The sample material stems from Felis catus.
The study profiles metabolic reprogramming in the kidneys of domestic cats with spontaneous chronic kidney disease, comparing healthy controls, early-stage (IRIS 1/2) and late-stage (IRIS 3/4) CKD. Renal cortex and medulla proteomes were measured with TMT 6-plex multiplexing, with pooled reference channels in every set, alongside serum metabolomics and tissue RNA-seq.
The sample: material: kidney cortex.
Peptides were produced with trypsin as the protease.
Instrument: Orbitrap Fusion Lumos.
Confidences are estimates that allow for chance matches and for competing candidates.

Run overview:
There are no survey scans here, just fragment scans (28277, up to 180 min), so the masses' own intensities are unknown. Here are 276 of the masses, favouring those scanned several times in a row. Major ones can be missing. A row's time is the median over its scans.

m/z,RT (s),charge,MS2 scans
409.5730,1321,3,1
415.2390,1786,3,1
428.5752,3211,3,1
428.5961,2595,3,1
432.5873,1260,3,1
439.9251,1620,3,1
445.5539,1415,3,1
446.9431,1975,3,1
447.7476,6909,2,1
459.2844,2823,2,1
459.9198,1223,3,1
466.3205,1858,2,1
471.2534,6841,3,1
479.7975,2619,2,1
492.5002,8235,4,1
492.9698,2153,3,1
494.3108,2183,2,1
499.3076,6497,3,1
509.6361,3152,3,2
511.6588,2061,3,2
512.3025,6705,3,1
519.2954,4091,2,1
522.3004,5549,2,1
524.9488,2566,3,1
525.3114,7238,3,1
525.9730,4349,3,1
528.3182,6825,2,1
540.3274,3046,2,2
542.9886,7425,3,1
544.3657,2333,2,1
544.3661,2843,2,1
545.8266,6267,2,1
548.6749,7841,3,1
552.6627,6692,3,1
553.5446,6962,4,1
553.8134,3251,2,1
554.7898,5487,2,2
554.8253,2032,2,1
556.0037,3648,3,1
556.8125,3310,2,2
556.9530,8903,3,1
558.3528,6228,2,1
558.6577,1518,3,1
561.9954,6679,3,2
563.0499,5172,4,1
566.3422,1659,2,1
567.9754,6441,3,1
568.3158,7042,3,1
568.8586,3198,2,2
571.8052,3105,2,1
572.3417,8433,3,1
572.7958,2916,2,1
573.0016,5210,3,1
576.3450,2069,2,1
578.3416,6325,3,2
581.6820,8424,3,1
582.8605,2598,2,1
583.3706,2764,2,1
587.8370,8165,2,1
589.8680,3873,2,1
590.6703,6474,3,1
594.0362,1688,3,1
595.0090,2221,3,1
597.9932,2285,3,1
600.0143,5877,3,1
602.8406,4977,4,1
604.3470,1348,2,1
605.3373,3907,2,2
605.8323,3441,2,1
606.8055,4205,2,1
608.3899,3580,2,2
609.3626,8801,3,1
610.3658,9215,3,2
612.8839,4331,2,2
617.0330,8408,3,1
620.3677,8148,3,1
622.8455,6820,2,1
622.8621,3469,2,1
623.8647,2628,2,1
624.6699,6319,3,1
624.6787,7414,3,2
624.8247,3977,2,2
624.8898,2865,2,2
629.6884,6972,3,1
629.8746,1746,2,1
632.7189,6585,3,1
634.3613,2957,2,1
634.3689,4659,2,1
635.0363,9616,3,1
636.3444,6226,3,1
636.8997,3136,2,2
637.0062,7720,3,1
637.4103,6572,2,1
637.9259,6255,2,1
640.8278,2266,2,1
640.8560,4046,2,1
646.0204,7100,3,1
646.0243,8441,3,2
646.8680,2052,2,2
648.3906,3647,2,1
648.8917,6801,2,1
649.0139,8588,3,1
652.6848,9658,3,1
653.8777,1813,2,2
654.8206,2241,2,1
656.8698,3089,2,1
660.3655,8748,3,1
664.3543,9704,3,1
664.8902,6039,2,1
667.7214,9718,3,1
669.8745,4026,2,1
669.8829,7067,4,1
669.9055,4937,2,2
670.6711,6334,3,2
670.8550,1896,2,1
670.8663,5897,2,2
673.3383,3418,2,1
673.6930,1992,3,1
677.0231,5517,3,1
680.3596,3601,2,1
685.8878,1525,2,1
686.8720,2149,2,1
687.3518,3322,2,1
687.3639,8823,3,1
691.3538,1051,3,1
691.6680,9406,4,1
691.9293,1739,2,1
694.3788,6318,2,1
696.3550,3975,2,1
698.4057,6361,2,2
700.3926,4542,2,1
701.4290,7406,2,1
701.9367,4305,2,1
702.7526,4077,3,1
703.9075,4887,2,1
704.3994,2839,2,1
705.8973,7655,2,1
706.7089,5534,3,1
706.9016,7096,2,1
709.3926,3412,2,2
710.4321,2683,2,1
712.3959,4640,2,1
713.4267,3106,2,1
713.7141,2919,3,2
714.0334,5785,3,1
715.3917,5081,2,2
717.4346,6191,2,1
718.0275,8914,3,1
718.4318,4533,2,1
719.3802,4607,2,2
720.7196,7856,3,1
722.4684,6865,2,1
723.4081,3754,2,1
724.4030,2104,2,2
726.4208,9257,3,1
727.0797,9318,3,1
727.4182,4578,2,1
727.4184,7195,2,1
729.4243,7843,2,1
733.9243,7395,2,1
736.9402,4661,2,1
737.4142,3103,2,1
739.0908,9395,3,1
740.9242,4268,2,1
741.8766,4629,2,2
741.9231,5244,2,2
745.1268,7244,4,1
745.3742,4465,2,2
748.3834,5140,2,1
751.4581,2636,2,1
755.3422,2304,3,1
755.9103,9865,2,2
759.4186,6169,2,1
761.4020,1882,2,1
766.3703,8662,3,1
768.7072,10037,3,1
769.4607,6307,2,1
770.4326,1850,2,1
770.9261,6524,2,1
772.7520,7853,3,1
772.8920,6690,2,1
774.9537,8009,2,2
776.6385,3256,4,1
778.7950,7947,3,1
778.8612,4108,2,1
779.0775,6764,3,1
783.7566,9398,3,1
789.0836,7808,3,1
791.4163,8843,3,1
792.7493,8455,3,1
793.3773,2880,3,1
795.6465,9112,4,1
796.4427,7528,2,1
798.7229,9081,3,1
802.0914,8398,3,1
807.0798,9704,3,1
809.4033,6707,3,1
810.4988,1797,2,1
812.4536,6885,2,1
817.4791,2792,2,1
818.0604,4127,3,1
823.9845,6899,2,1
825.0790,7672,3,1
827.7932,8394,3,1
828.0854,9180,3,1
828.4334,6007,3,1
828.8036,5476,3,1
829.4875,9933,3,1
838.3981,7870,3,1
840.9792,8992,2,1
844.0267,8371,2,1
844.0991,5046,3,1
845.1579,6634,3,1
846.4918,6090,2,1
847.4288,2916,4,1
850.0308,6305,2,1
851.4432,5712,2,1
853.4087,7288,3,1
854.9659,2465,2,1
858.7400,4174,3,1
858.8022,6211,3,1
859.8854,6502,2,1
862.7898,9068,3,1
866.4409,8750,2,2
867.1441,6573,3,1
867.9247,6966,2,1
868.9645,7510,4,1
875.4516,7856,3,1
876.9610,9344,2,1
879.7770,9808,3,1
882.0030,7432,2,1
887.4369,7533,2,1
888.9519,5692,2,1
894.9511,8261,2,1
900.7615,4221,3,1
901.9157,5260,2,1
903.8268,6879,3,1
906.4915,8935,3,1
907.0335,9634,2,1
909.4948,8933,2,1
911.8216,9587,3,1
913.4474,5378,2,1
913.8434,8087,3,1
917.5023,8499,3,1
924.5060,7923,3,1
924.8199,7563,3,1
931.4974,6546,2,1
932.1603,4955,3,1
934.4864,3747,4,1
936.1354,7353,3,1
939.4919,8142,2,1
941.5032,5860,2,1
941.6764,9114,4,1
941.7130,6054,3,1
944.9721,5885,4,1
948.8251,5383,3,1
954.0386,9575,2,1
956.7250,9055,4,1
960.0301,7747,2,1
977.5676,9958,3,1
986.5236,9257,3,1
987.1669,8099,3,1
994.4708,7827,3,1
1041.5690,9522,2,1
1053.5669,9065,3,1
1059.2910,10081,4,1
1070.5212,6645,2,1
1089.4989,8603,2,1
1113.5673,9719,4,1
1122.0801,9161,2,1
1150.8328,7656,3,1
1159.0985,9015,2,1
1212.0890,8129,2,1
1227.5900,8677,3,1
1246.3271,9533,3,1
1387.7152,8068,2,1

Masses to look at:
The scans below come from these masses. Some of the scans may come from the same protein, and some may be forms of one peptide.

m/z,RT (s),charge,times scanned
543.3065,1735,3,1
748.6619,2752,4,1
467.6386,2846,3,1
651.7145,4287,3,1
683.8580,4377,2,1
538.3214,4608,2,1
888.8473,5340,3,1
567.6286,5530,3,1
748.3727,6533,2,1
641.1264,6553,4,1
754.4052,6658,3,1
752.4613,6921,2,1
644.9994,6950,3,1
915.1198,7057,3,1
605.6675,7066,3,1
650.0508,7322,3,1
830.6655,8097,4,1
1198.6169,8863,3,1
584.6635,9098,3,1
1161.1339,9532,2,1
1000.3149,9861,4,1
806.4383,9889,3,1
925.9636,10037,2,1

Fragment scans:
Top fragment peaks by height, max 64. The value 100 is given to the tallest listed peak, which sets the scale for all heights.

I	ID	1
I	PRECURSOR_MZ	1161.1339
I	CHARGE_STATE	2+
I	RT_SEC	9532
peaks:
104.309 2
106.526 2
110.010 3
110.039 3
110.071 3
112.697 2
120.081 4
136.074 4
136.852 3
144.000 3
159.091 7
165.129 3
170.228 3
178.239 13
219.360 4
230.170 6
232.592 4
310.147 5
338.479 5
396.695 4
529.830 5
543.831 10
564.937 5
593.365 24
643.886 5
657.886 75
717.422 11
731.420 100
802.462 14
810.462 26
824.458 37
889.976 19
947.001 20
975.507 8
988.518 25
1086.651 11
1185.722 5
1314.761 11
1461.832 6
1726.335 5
First choice: (+229.16)-LK(+229.16)EQEVEFWMNTIVP [0.99]
Matched peaks: 120.081 is Imm-F, 159.091 is Imm-W, 230.170 is whole tag, 657.886 is b7²⁺, 731.420 is b8²⁺, 824.458 is b9²⁺, 889.976 is b10²⁺, 947.001 is b11²⁺, 988.518 is b12-H2O²⁺, 1086.651 is b5, 1185.722 is b6, 1314.761 is b7, 1461.832 is b8

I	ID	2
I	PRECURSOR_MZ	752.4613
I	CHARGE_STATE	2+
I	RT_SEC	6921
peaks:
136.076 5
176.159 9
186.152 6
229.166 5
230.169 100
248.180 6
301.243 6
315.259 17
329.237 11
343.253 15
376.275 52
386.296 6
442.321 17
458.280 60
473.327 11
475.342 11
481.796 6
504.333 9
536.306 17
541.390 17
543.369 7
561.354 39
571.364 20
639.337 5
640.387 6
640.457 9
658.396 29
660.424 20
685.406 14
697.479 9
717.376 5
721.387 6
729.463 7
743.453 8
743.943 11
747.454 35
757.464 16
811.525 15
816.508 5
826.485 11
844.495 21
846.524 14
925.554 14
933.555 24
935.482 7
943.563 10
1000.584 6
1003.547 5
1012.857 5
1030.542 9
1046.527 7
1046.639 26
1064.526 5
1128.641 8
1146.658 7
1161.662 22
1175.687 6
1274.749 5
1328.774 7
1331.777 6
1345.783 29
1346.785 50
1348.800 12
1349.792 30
First choice: (+229.16)-LDLSVSVGQK(+229.16) [0.99]
Matched peaks: 230.169 is whole tag, 315.259 is a1, 343.253 is b1, 376.275 is y1, 458.280 is b2, 504.333 is y2, 543.369 is a3, 561.354 is y3, 571.364 is b3, 640.387 is b4-H2O, 658.396 is b4, 660.424 is y4, 743.453 is p-H2O²⁺, 743.943 is p-NH3²⁺, 747.454 is y5, 757.464 is b5, 826.485 is b6-H2O, 844.495 is b6, 846.524 is y6, 925.554 is b7-H2O, 933.555 is y7, 943.563 is b7, 1000.584 is b8, 1046.639 is y8, 1128.641 is b9, 1161.662 is y9

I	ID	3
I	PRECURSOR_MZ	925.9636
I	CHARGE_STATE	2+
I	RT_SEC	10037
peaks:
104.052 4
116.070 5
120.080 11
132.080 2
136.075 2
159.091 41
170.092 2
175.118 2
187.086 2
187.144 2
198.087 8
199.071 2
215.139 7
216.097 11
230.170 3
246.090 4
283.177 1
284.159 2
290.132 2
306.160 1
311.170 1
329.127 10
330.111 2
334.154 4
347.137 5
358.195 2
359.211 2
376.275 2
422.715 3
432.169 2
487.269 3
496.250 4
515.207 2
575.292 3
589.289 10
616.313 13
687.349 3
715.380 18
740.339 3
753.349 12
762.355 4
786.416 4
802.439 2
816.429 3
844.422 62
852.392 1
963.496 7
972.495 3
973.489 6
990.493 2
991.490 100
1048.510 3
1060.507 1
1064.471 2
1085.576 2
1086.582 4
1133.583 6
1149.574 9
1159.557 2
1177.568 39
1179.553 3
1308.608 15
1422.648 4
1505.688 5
Compared with scan 1, this peptide measures about 470.34 Da lighter. Moved by the same mass: that scan's b5 to 616.313 (b3 here), b6 to 715.380 (b4 here), b7 to 844.422 (b5 here), b8 to 991.490 (b6 here).
First choice: (+229.16)-EQEVEFWMNTIVP [0.99]
Matched peaks: 104.052 is Imm-M, 116.070 is y1, 120.080 is Imm-F, 159.091 is Imm-W, 198.087 is internal-NT-H2O, 215.139 is y2, 216.097 is internal-NT, 230.170 is whole tag, 246.090 is internal-MN, 306.160 is internal-FW-CO, 329.127 is internal-MNT-H2O, 334.154 is internal-FW, 347.137 is internal-MNT, 359.211 is b1, 432.169 is internal-WMN, 487.269 is b2, 616.313 is b3, 715.380 is b4, 816.429 is a5, 844.422 is b5, 963.496 is a6, 991.490 is b6, 1149.574 is a7, 1159.557 is b7-H2O, 1177.568 is b7, 1308.608 is b8, 1422.648 is b9, 1505.688 is b10-H2O

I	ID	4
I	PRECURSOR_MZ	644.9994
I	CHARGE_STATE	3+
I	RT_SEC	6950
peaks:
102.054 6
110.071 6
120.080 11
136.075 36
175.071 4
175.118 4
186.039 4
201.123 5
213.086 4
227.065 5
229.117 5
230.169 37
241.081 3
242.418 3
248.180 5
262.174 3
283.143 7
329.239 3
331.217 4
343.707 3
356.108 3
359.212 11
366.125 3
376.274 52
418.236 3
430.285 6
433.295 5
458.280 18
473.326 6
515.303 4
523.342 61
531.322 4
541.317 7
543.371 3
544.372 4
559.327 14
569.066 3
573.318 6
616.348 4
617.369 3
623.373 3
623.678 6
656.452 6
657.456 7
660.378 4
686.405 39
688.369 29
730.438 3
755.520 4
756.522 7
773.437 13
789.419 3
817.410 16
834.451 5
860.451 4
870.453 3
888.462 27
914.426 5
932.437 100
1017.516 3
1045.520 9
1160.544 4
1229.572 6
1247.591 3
First choice: (+229.16)-EVTEEDLN(+0.98)SYFK(+229.16) [0.99]
Matched peaks: 102.054 is Imm-E, 120.080 is Imm-F, 136.075 is Imm-Y, 201.123 is internal-VT, 229.117 is internal-DL, 230.169 is whole tag, 262.174 is y2²⁺, 331.217 is a1, 343.707 is y3²⁺, 359.212 is b1, 376.274 is y1, 430.285 is a2, 458.280 is b2, 523.342 is y2, 541.317 is b3-H2O, 559.327 is b3, 660.378 is a4, 686.405 is y3, 688.369 is b4, 773.437 is y4, 789.419 is a5, 817.410 is b5, 870.453 is y5-H2O, 888.462 is y5, 914.426 is b6-H2O, 932.437 is b6, 1045.520 is b7, 1160.544 is b8, 1229.572 is b9-H2O, 1247.591 is b9

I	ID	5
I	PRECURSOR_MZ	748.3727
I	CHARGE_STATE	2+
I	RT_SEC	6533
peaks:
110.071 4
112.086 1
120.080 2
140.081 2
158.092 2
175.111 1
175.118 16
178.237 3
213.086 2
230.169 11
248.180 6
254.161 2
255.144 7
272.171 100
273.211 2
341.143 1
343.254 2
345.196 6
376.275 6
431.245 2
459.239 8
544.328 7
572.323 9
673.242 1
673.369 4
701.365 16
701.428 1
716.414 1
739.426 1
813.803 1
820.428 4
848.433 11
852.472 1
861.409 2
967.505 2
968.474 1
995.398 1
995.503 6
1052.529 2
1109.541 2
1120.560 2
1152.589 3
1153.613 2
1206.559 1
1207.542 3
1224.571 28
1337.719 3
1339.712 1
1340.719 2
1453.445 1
First choice: (+229.16)-DNIEFFGGDPR [0.99]
Matched peaks: 112.086 is Imm-R-NH3, 120.080 is Imm-F, 158.092 is y1-NH3, 175.118 is y1, 213.086 is internal-DP, 230.169 is whole tag, 254.161 is y2-H2O, 255.144 is y2-NH3, 272.171 is y2, 345.196 is b1, 431.245 is a2, 459.239 is b2, 544.328 is a3, 572.323 is b3, 673.369 is a4, 701.365 is b4, 848.433 is b5, 967.505 is a6, 995.503 is b6, 1052.529 is b7, 1109.541 is b8, 1206.559 is b9-H2O, 1207.542 is b9-NH3, 1224.571 is b9

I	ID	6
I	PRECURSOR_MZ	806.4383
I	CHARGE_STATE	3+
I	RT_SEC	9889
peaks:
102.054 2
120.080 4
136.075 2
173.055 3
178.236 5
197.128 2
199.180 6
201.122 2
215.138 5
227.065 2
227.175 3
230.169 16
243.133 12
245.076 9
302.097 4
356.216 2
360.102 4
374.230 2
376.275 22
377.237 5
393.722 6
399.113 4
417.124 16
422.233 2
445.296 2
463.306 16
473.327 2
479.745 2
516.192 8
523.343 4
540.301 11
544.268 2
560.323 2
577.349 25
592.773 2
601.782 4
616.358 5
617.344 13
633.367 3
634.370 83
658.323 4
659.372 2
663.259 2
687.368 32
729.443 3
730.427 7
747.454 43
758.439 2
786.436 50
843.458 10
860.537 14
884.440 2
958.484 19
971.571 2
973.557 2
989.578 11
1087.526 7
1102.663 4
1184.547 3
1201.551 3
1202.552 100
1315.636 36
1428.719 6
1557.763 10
First choice: (+229.16)-FYFVGDEDLLEIIGNSK(+229.16) [0.99]
Matched peaks: 102.054 is Imm-E, 120.080 is Imm-F, 136.075 is Imm-Y, 173.055 is internal-GD, 199.180 is internal-LL-CO, 215.138 is internal-LE-CO, 227.065 is internal-DE-H2O, 227.175 is internal-LL, 230.169 is whole tag, 243.133 is internal-LE, 245.076 is internal-DE, 302.097 is internal-GDE, 356.216 is internal-LLE, 360.102 is internal-DED, 374.230 is y5²⁺, 376.275 is y1, 377.237 is b1, 417.124 is internal-GDED, 445.296 is y2-H2O, 463.306 is y2, 540.301 is b2, 560.323 is y3-NH3, 577.349 is y3, 616.358 is y4-H2O, 617.344 is y4-NH3, 634.370 is y4, 659.372 is a3, 687.368 is b3, 729.443 is y5-H2O, 747.454 is y5, 758.439 is a4, 786.436 is b4, 843.458 is b5, 860.537 is y6, 958.484 is b6, 971.571 is y7-H2O, 989.578 is y7, 1087.526 is b7, 1102.663 is y8, 1184.547 is b8-H2O, 1202.552 is b8, 1315.636 is b9, 1428.719 is b10, 1557.763 is b11

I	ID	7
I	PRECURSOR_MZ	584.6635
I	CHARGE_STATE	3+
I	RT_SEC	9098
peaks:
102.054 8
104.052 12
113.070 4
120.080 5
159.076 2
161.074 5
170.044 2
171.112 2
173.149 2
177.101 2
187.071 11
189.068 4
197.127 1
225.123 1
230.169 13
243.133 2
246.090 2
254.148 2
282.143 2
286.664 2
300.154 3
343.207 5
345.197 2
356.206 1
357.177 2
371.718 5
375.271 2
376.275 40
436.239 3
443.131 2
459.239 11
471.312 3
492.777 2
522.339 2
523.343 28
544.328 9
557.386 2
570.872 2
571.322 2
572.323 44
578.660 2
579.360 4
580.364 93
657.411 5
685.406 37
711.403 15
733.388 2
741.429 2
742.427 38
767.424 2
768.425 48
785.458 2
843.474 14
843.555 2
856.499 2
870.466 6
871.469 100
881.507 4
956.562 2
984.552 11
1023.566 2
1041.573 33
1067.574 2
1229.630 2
First choice: (+229.16)-DNLLGELGMGFK(+229.16) [0.99]
Matched peaks: 102.054 is Imm-E, 104.052 is Imm-M, 120.080 is Imm-F, 159.076 is internal-GE-CO, 161.074 is internal-GM-CO, 171.112 is internal-LG, 187.071 is internal-GE, 189.068 is internal-GM, 225.123 is internal-EL-H2O, 230.169 is whole tag, 243.133 is internal-EL, 246.090 is internal-GMG, 282.143 is internal-LGE-H2O, 300.154 is internal-LGE, 345.197 is b1, 356.206 is y4²⁺, 357.177 is internal-GELG, 376.275 is y1, 459.239 is b2, 523.343 is y2, 544.328 is a3, 572.323 is b3, 578.660 is p-H2O³⁺, 580.364 is y3, 657.411 is a4, 685.406 is b4, 711.403 is y4, 742.427 is b5, 768.425 is y5, 843.474 is a6, 871.469 is b6, 881.507 is y6, 956.562 is a7, 984.552 is b7, 1023.566 is b8-H2O, 1041.573 is b8, 1067.574 is y8, 1229.630 is b10

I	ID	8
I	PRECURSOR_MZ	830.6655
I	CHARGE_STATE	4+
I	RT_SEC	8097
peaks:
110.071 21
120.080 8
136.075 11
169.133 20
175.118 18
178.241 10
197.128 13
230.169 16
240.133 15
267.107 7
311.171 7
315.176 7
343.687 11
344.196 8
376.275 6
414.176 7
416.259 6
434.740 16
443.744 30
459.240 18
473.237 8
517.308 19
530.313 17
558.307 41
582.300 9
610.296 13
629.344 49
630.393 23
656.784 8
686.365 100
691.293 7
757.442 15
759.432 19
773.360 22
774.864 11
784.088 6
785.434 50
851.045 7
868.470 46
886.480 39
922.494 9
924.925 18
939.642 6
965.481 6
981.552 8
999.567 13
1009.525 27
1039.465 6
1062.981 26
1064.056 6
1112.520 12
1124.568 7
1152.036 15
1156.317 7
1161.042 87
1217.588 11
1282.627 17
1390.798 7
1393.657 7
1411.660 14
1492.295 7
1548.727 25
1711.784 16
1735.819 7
First choice: (+229.16)-QAEAASVADM(+15.99)LFRC(+57.02)WRPSAAGDPESPPR isolated at M+2 [0.55]; or other [0.45]
Matched peaks: 120.080 is Imm-F, 175.118 is y1, 230.169 is whole tag, 530.313 is a3, 558.307 is b3, 629.344 is b4, 868.470 is b7-H2O, 886.480 is b7

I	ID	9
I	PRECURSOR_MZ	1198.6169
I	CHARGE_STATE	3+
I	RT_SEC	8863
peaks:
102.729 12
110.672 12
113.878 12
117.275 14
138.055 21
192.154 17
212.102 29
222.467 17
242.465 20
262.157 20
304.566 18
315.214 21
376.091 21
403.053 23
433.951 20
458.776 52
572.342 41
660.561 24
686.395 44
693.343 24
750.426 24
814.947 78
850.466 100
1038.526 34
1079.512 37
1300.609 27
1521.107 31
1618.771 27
First choice: (+229.16)-K(+229.16)DVDVQIDQEAYLPEEIAGGVEIYNGDR [0.90]
Matched peaks: 458.776 is b4²⁺, 572.342 is b6²⁺, 686.395 is b8²⁺, 750.426 is b9²⁺, 814.947 is b10²⁺, 850.466 is b11²⁺, 1079.512 is y10, 1618.771 is y15

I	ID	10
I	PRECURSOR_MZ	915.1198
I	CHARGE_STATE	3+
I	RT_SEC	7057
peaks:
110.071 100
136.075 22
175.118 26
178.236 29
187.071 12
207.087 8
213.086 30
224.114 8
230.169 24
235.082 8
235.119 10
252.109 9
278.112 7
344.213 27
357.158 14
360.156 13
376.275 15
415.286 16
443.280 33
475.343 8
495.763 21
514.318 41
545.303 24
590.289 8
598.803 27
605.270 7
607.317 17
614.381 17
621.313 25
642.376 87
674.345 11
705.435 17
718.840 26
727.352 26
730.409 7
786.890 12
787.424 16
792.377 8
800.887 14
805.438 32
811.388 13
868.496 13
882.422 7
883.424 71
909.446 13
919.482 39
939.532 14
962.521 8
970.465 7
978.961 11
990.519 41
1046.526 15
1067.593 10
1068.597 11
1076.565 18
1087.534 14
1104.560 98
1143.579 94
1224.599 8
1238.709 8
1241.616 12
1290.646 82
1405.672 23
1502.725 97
First choice: (+229.16)-NVAQYNANHPDFPMQIEQLER [0.99]
Matched peaks: 110.071 is Imm-H, 136.075 is Imm-Y, 175.118 is y1, 213.086 is internal-PD, 224.114 is internal-NH-CO, 230.169 is whole tag, 235.119 is internal-HP, 252.109 is internal-NH, 278.112 is internal-YN, 344.213 is b1, 357.158 is internal-PMQ, 360.156 is internal-PDF, 415.286 is a2, 443.280 is b2, 514.318 is b3, 545.303 is y4, 614.381 is a4, 621.313 is b9²⁺, 642.376 is b4, 674.345 is y5, 718.840 is b11-NH3²⁺, 727.352 is b11²⁺, 787.424 is y6, 792.377 is b12-NH3²⁺, 800.887 is b12²⁺, 805.438 is b5, 811.388 is y13-H2O²⁺, 909.446 is p-NH3³⁺, 919.482 is b6, 962.521 is a7, 978.961 is b15²⁺, 990.519 is b7, 1046.526 is y8, 1076.565 is a8, 1087.534 is b8-NH3, 1104.560 is b8, 1143.579 is y9, 1224.599 is b9-NH3, 1241.616 is b9, 1290.646 is y10, 1405.672 is y11, 1502.725 is y12

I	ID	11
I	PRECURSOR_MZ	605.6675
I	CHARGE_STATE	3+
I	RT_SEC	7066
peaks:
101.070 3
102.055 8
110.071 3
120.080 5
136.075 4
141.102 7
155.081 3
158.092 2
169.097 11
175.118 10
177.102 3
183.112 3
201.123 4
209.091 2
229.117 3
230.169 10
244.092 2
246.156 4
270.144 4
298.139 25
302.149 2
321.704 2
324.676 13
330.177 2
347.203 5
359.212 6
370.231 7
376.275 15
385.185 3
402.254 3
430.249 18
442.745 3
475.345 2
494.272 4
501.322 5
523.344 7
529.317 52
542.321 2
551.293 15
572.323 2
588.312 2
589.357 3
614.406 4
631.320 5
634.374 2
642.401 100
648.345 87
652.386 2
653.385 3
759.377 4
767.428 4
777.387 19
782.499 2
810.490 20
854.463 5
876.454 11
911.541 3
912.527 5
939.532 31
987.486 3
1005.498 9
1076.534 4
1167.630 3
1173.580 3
First choice: (+229.16)-EAVLPAEVEPGFTAR [0.99]
Matched peaks: 102.055 is Imm-E, 120.080 is Imm-F, 141.102 is internal-PA-CO, 155.081 is internal-PG, 158.092 is y1-NH3, 169.097 is internal-PA, 175.118 is y1, 201.123 is internal-EV-CO, 229.117 is internal-EV, 230.169 is whole tag, 246.156 is y2, 298.139 is internal-PAE, 302.149 is internal-PGF, 324.676 is y6²⁺, 330.177 is y3-NH3, 347.203 is y3, 359.212 is b1, 402.254 is a2, 430.249 is b2, 494.272 is y4, 501.322 is a3, 529.317 is b3, 551.293 is y5, 614.406 is a4, 631.320 is y6-NH3, 642.401 is b4, 648.345 is y6, 759.377 is y7-H2O, 777.387 is y7, 782.499 is a6, 810.490 is b6, 876.454 is y8, 911.541 is a7, 939.532 is b7, 987.486 is y9-H2O, 1005.498 is y9, 1076.534 is y10, 1173.580 is y11

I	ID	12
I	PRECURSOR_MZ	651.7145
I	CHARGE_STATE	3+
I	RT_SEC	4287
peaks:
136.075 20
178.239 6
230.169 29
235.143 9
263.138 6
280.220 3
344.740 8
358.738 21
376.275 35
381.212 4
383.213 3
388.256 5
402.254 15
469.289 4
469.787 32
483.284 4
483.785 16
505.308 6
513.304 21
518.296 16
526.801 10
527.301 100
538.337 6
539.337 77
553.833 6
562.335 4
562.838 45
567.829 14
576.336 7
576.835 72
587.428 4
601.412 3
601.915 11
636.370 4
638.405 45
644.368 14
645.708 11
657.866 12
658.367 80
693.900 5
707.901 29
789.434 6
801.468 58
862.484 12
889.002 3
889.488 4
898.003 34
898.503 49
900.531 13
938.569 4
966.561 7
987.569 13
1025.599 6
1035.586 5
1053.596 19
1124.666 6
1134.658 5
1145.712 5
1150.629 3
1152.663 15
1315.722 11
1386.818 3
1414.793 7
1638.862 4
First choice: (+229.16)-K(+229.16)ESYSVYVYK(+229.16) [0.99]
Matched peaks: 136.075 is Imm-Y, 230.169 is whole tag, 235.143 is internal-VY-CO, 263.138 is internal-VY, 358.738 is b2²⁺, 376.275 is y1, 402.254 is b3²⁺, 483.785 is b4²⁺, 518.296 is b5-H2O²⁺, 527.301 is b5²⁺, 539.337 is y2, 567.829 is b6-H2O²⁺, 576.835 is b6²⁺, 587.428 is b1, 638.405 is y3, 645.708 is p-H2O³⁺, 658.367 is b7²⁺, 707.901 is b8²⁺, 789.434 is b9²⁺, 801.468 is y4, 900.531 is y5, 938.569 is a4, 966.561 is b4, 987.569 is y6, 1025.599 is a5, 1035.586 is b5-H2O, 1053.596 is b5, 1124.666 is a6, 1134.658 is b6-H2O, 1150.629 is y7, 1152.663 is b6, 1315.722 is b7, 1414.793 is b8

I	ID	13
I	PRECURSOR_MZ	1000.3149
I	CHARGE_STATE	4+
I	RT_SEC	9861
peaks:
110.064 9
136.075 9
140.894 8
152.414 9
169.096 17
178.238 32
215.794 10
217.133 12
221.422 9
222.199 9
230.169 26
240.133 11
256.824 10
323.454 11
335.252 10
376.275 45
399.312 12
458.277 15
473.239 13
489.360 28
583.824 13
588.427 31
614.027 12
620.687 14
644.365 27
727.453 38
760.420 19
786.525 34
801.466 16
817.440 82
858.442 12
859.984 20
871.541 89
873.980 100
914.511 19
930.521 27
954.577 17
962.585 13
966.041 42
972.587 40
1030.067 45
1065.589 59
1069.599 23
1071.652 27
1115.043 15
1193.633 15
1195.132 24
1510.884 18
First choice: (+229.16)-LLLADEN(+0.98)GHVGGINLLAAGAMAGVPAASLVTPADVIK(+229.16) [0.80]; or other [0.20]
Matched peaks: 169.096 is internal-PA, 230.169 is whole tag, 240.133 is internal-PAA, 376.275 is y1, 489.360 is y2, 588.427 is y3, 760.420 is b13²⁺, 817.440 is b14²⁺, 871.541 is y6, 873.980 is b15²⁺, 930.521 is b16²⁺, 954.577 is y7-H2O, 966.041 is b17²⁺, 972.587 is y7, 1030.067 is b19²⁺, 1065.589 is b20²⁺, 1071.652 is y8, 1193.633 is b9, 1195.132 is b23²⁺

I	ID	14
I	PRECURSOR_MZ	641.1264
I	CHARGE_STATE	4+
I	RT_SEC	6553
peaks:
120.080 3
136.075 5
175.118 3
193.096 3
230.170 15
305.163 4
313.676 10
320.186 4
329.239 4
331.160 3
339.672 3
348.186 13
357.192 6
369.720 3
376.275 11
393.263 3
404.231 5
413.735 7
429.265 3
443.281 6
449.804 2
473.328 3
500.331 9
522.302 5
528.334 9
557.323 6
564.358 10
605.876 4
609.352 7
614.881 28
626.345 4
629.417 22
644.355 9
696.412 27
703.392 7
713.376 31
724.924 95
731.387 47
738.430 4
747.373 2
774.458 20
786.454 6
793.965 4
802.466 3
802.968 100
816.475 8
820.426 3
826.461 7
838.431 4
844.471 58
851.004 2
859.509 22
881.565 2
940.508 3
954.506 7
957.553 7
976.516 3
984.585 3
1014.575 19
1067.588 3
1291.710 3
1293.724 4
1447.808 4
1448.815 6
First choice: no reliable match

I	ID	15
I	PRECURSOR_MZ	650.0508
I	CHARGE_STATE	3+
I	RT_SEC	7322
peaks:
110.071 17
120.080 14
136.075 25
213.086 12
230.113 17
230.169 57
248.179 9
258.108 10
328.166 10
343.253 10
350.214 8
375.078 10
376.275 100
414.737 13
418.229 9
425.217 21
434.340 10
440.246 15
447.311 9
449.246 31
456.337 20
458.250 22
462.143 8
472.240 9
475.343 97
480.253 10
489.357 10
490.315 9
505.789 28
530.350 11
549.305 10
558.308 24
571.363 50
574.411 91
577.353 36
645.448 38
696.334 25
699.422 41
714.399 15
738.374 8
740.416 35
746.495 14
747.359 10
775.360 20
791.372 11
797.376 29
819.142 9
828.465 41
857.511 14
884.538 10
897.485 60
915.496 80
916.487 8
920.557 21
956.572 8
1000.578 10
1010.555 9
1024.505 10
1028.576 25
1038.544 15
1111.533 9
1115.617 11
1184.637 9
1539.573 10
First choice: (+229.16)-ILDQESLSSTAVVK(+229.16) [0.99]
Matched peaks: 230.113 is internal-QE-CO, 230.169 is whole tag, 258.108 is internal-QE, 343.253 is b1, 376.275 is y1, 456.337 is b2, 475.343 is y2, 571.363 is b3, 574.411 is y3, 645.448 is y4, 699.422 is b4, 746.495 is y5, 828.465 is b5, 897.485 is b6-H2O, 915.496 is b6, 920.557 is y7, 1028.576 is b7, 1115.617 is b8, 1184.637 is b9-H2O

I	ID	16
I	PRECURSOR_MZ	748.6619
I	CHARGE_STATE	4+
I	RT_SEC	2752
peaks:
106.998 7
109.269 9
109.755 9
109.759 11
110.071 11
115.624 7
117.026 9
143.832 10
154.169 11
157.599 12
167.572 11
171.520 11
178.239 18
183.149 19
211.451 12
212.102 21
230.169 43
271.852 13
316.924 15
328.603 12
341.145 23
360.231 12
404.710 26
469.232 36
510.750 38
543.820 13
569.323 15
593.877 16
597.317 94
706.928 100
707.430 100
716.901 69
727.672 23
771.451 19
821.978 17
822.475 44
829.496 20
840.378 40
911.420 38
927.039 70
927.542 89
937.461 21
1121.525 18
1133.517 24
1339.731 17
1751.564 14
First choice: (+229.16)-HTEPNETTPLTEPEK(+229.16)GPVEAK(+229.16) [0.90]
Matched peaks: 110.071 is Imm-H, 230.169 is whole tag, 341.145 is internal-EPN, 404.710 is b5²⁺, 469.232 is b6²⁺, 510.750 is b7-H2O²⁺, 569.323 is a3, 593.877 is y7²⁺, 597.317 is b3, 706.928 is y9²⁺, 707.430 is y9²⁺ 13C, 771.451 is y10²⁺, 821.978 is y11²⁺, 829.496 is y6, 927.039 is y13²⁺, 927.542 is y13²⁺ 13C, 937.461 is b6

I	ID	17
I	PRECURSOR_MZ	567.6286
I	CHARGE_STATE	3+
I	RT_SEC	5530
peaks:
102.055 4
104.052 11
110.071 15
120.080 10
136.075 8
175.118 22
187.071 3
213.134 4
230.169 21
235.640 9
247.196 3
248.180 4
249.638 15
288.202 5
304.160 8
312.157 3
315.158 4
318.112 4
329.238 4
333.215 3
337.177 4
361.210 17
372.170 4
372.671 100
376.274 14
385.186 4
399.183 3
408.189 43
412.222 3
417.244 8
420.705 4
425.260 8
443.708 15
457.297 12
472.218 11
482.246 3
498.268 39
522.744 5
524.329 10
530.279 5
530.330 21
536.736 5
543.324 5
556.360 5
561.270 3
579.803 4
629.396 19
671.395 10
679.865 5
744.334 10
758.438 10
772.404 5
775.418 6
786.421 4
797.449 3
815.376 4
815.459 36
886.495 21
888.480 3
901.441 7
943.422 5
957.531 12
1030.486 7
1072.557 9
First choice: (+229.16)-MHMDAAGEVLLER [0.99]
Matched peaks: 102.055 is Imm-E, 104.052 is Imm-M, 110.071 is Imm-H, 175.118 is y1, 187.071 is internal-DA, 230.169 is whole tag, 249.638 is b2²⁺, 304.160 is y2, 315.158 is b3²⁺, 318.112 is internal-MDA, 333.215 is a1, 361.210 is b1, 372.671 is b4²⁺, 399.183 is b5-H2O²⁺, 408.189 is b5²⁺, 417.244 is y3, 443.708 is b6²⁺, 472.218 is b7²⁺, 498.268 is b2, 530.330 is y4, 536.736 is b8²⁺, 629.396 is y5, 744.334 is b4, 758.438 is y6, 797.449 is y7-H2O, 815.376 is b5, 815.459 is y7, 886.495 is y8, 943.422 is b7, 957.531 is y9, 1072.557 is y10

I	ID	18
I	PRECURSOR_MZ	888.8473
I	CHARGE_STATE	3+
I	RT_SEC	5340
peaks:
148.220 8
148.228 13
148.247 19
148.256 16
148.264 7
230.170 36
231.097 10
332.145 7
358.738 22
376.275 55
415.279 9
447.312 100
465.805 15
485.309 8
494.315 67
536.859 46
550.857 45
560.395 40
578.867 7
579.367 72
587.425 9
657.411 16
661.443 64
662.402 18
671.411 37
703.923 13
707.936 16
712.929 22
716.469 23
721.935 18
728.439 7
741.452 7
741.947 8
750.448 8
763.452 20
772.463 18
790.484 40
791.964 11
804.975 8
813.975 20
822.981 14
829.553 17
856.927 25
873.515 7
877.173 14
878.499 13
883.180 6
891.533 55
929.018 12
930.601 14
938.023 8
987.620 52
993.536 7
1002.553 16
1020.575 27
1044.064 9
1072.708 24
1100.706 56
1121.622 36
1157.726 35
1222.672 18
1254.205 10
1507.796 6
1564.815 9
First choice: (+229.16)-K(+229.16)EITGIGPSTTTETETIAK(+229.16) [0.99]
Matched peaks: 230.170 is whole tag, 231.097 is internal-TE, 332.145 is internal-TTE, 358.738 is b2²⁺, 376.275 is y1, 415.279 is b3²⁺, 447.312 is y2, 465.805 is b4²⁺, 485.309 is b5-H2O²⁺, 494.315 is b5²⁺, 550.857 is b6²⁺, 560.395 is y3, 579.367 is b7²⁺, 587.425 is b1, 661.443 is y4, 662.402 is b9-H2O²⁺, 671.411 is b9²⁺, 712.929 is b10-H2O²⁺, 716.469 is b2, 721.935 is b10²⁺, 763.452 is b11-H2O²⁺, 772.463 is b11²⁺, 790.484 is y5, 813.975 is b12-H2O²⁺, 822.981 is b12²⁺, 829.553 is b3, 873.515 is y6-H2O, 878.499 is b13-H2O²⁺, 891.533 is y6, 929.018 is b14-H2O²⁺, 930.601 is b4, 938.023 is b14²⁺, 987.620 is b5, 993.536 is b15-H2O²⁺, 1002.553 is b15²⁺, 1020.575 is y7, 1044.064 is b16-H2O²⁺, 1072.708 is a6, 1100.706 is b6, 1121.622 is y8, 1157.726 is b7, 1222.672 is y9, 1507.796 is y12, 1564.815 is y13

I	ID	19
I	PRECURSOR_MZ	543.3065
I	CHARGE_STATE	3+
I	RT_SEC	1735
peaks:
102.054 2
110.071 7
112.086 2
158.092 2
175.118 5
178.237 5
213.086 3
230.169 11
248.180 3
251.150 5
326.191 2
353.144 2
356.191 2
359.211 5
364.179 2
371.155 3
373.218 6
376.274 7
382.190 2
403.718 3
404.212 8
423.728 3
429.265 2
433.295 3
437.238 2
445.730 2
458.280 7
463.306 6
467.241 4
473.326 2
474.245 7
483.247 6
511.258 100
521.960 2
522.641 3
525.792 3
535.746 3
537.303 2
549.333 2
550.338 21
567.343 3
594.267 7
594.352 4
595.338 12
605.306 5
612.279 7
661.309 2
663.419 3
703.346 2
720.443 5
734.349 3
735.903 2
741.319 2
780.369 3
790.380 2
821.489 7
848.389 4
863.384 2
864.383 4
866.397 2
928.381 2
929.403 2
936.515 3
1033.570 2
First choice: (+229.16)-Q(+0.98)VHPDTGISSK(+229.16) [0.99]
Matched peaks: 110.071 is Imm-H, 230.169 is whole tag, 359.211 is b1, 371.155 is internal-PDTG, 376.274 is y1, 404.212 is b5²⁺, 445.730 is b6-H2O²⁺, 458.280 is b2, 463.306 is y2, 474.245 is b7-H2O²⁺, 483.247 is b7²⁺, 537.303 is p-H2O³⁺, 550.338 is y3, 567.343 is a3, 595.338 is b3, 663.419 is y4, 720.443 is y5, 821.489 is y6, 936.515 is y7, 1033.570 is y8

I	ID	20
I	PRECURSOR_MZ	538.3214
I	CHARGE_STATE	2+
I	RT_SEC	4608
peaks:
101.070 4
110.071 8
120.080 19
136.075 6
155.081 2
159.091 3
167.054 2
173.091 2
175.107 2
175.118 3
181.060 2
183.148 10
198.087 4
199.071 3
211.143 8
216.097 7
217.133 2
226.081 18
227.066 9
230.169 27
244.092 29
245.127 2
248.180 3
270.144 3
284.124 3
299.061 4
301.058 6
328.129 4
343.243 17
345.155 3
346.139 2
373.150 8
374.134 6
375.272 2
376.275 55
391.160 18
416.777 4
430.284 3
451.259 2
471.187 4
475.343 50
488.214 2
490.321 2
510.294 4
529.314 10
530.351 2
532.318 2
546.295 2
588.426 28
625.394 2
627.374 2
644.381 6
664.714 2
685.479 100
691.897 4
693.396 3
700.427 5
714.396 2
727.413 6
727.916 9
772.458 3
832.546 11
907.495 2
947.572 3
First choice: QDFPLVK(+229.16) [0.99]
Matched peaks: 101.070 is a1, 120.080 is Imm-F, 183.148 is internal-PL-CO, 211.143 is internal-PL, 216.097 is a2, 217.133 is internal-FP-CO, 226.081 is b2-H2O, 227.066 is b2-NH3, 230.169 is whole tag, 244.092 is b2, 245.127 is internal-FP, 343.243 is y4²⁺, 373.150 is b3-H2O, 374.134 is b3-NH3, 376.275 is y1, 391.160 is b3, 416.777 is y5²⁺, 471.187 is b4-NH3, 475.343 is y2, 488.214 is b4, 529.314 is p-H2O²⁺, 588.426 is y3, 685.479 is y4, 832.546 is y5, 947.572 is y6

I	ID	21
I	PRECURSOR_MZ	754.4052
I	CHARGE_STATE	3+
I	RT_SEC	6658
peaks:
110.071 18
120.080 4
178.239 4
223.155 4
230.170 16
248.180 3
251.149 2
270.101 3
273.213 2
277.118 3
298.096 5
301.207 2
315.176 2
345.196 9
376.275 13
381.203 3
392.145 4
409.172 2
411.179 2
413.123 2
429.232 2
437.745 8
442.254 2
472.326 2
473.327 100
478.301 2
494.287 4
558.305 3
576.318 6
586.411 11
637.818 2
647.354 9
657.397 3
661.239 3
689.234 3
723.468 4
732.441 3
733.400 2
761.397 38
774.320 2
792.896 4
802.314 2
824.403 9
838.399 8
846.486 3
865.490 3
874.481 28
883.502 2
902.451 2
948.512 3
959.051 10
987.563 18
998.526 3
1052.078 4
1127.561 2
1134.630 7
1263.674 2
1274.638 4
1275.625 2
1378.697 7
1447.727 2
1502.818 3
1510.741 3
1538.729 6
First choice: (+229.16)-ASSTANLIFEDC(+57.02)HIPK(+229.16) [0.99]
Matched peaks: 110.071 is Imm-H, 120.080 is Imm-F, 223.155 is internal-HI-CO, 230.170 is whole tag, 251.149 is internal-HI, 270.101 is internal-C(+57.02)H-CO, 273.213 is a1, 277.118 is internal-FE, 298.096 is internal-C(+57.02)H, 301.207 is b1, 376.275 is y1, 392.145 is internal-FED, 411.179 is internal-C(+57.02)HI, 413.123 is internal-DC(+57.02)H, 442.254 is y5²⁺, 473.327 is y2, 558.305 is b4-H2O, 576.318 is b4, 586.411 is y3, 637.818 is y8²⁺, 647.354 is b5, 723.468 is y4, 733.400 is a6, 761.397 is b6, 838.399 is b13²⁺, 846.486 is a7, 874.481 is b7, 883.502 is y5, 987.563 is b8, 998.526 is y6, 1127.561 is y7, 1134.630 is b9, 1263.674 is b10, 1274.638 is y8, 1378.697 is b11, 1510.741 is a12, 1538.729 is b12

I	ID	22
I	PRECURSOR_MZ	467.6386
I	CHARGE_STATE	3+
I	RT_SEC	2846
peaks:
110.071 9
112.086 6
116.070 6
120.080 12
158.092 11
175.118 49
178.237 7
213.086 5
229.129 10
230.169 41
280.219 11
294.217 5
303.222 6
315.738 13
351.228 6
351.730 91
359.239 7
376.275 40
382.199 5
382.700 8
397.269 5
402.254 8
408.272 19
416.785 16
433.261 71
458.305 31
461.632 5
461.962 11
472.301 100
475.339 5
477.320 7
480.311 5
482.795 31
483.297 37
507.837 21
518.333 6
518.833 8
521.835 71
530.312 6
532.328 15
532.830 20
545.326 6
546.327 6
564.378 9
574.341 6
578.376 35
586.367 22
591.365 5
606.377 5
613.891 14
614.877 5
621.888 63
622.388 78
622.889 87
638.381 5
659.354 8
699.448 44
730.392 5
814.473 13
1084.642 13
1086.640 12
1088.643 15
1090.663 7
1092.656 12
First choice: (+229.16)-K(+229.16)DLQVLAR [0.99]
Matched peaks: 112.086 is Imm-R-NH3, 158.092 is y1-NH3, 175.118 is y1, 229.129 is y2-NH3, 230.169 is whole tag, 294.217 is b1²⁺, 351.730 is b2²⁺, 359.239 is y3, 408.272 is b3²⁺, 458.305 is y4, 461.632 is p-H2O³⁺, 461.962 is p-NH3³⁺, 472.301 is b4²⁺, 521.835 is b5²⁺, 578.376 is b6²⁺, 586.367 is y5, 613.891 is b7²⁺, 699.448 is y6, 814.473 is y7

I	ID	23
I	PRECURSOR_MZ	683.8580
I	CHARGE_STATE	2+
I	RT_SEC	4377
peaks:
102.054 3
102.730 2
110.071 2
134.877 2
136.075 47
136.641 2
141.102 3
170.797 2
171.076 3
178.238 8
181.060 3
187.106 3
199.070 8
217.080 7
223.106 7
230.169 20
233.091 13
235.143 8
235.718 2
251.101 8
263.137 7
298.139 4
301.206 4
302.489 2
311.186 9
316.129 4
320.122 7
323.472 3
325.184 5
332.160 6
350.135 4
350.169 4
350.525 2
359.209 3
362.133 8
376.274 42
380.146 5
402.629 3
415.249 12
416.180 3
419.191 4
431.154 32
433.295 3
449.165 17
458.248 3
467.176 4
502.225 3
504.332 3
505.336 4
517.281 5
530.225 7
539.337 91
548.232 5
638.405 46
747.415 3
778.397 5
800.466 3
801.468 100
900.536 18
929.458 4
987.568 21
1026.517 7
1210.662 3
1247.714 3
Compared with scan 12, this peptide measures about 586.42 Da lighter. The peaks in common include scan 12's y1, y2, y3, y4, y5 and y6. Moved by the same mass: scan 12's b4 to 380.146 (b3 here), b5 to 467.176 (b4 here).
First choice: ESYSVYVYK(+229.16) [0.99]
Matched peaks: 102.054 is a1, 136.075 is Imm-Y, 187.106 is internal-SV, 199.070 is b2-H2O, 217.080 is b2, 223.106 is internal-SY-CO, 230.169 is whole tag, 233.091 is internal-SY-H2O, 235.143 is internal-VY-CO, 251.101 is internal-SY, 263.137 is internal-VY, 332.160 is internal-YSV-H2O, 350.169 is internal-YSV, 362.133 is b3-H2O, 376.274 is y1, 380.146 is b3, 449.165 is b4-H2O, 467.176 is b4, 539.337 is y2, 548.232 is b5-H2O, 638.405 is y3, 801.468 is y4, 900.536 is y5, 987.568 is y6

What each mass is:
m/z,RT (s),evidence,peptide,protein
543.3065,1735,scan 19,(+229.16)-Q(+0.98)VHPDTGISSK(+229.16),H2BC4
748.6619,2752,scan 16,(+229.16)-HTEPNETTPLTEPEK(+229.16)GPVEAK(+229.16),NCAM1
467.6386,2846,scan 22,(+229.16)-K(+229.16)DLQVLAR,CES5A
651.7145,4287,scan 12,(+229.16)-K(+229.16)ESYSVYVYK(+229.16),a variant or close relative of H2BC4
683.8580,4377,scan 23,ESYSVYVYK(+229.16),a variant or close relative of H2BC4
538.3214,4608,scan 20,QDFPLVK(+229.16),ATP6V1E1
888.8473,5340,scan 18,(+229.16)-K(+229.16)EITGIGPSTTTETETIAK(+229.16),VPS26A
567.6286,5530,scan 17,(+229.16)-MHMDAAGEVLLER,HIBCH
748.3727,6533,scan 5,(+229.16)-DNIEFFGGDPR,CES5A
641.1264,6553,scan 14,unassigned,-
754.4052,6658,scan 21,(+229.16)-ASSTANLIFEDC(+57.02)HIPK(+229.16),ACADS
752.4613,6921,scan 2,(+229.16)-LDLSVSVGQK(+229.16),CES5A
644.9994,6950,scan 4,(+229.16)-EVTEEDLN(+0.98)SYFK(+229.16),HIBCH
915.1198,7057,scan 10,(+229.16)-NVAQYNANHPDFPMQIEQLER,DYNC1H1
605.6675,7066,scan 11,(+229.16)-EAVLPAEVEPGFTAR,SDC1
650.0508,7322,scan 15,(+229.16)-ILDQESLSSTAVVK(+229.16),AFAP1L2
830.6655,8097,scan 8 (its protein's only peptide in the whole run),(+229.16)-QAEAASVADM(+15.99)LFRC(+57.02)WRPSAAGDPESPPR isolated at M+2 (uncertain),"UBE4B, if the peptide is right (rests on one peptide)"
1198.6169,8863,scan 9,(+229.16)-K(+229.16)DVDVQIDQEAYLPEEIAGGVEIYNGDR,ATP6V1E1
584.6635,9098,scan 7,(+229.16)-DNLLGELGMGFK(+229.16),ACADS
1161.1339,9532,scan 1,(+229.16)-LK(+229.16)EQEVEFWMNTIVP,CES5A
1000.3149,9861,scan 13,(+229.16)-LLLADEN(+0.98)GHVGGINLLAAGAMAGVPAASLVTPADVIK(+229.16) (uncertain),"SLC25A12, if the peptide is right"
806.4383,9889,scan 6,(+229.16)-FYFVGDEDLLEIIGNSK(+229.16),DYNC1H1
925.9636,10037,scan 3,(+229.16)-EQEVEFWMNTIVP,CES5A

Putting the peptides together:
- Scans 1, 2, 3, 5 and 22: 5 peptides of Carboxylesterase 5A (CES5A, Q8I034). These scans cover residues 208-218, 270-277 and 521-545 of its 545 residues.
- Scans 4 and 17: 2 peptides of 3-hydroxyisobutyryl-CoA hydrolase (HIBCH, A0ABI7ZCK7). These scans cover residues 30-42 and 398-409 of its 418 residues.
- Scans 6 and 10: 2 peptides of AAA+ ATPase domain-containing protein (DYNC1H1, A0ABI7XU61). These scans cover residues 1629-1645 and 2468-2488 of its 4447 residues.
- Scans 7 and 21: 2 peptides of short-chain acyl-CoA dehydrogenase (ACADS, A0ABI7YVR7). These scans cover residues 235-262 of its 412 residues.
- Scans 9 and 20: 2 peptides of ATPase H+ transporting V1 subunit E1 (ATP6V1E1, A0ABI7Z0R8). These scans cover residues 139-145 and 161-188 of its 226 residues.
- Scans 12, 19 and 23: 3 peptides of Histone H2B (H2BC4, A0ABI7Y7W4) or of its close relatives.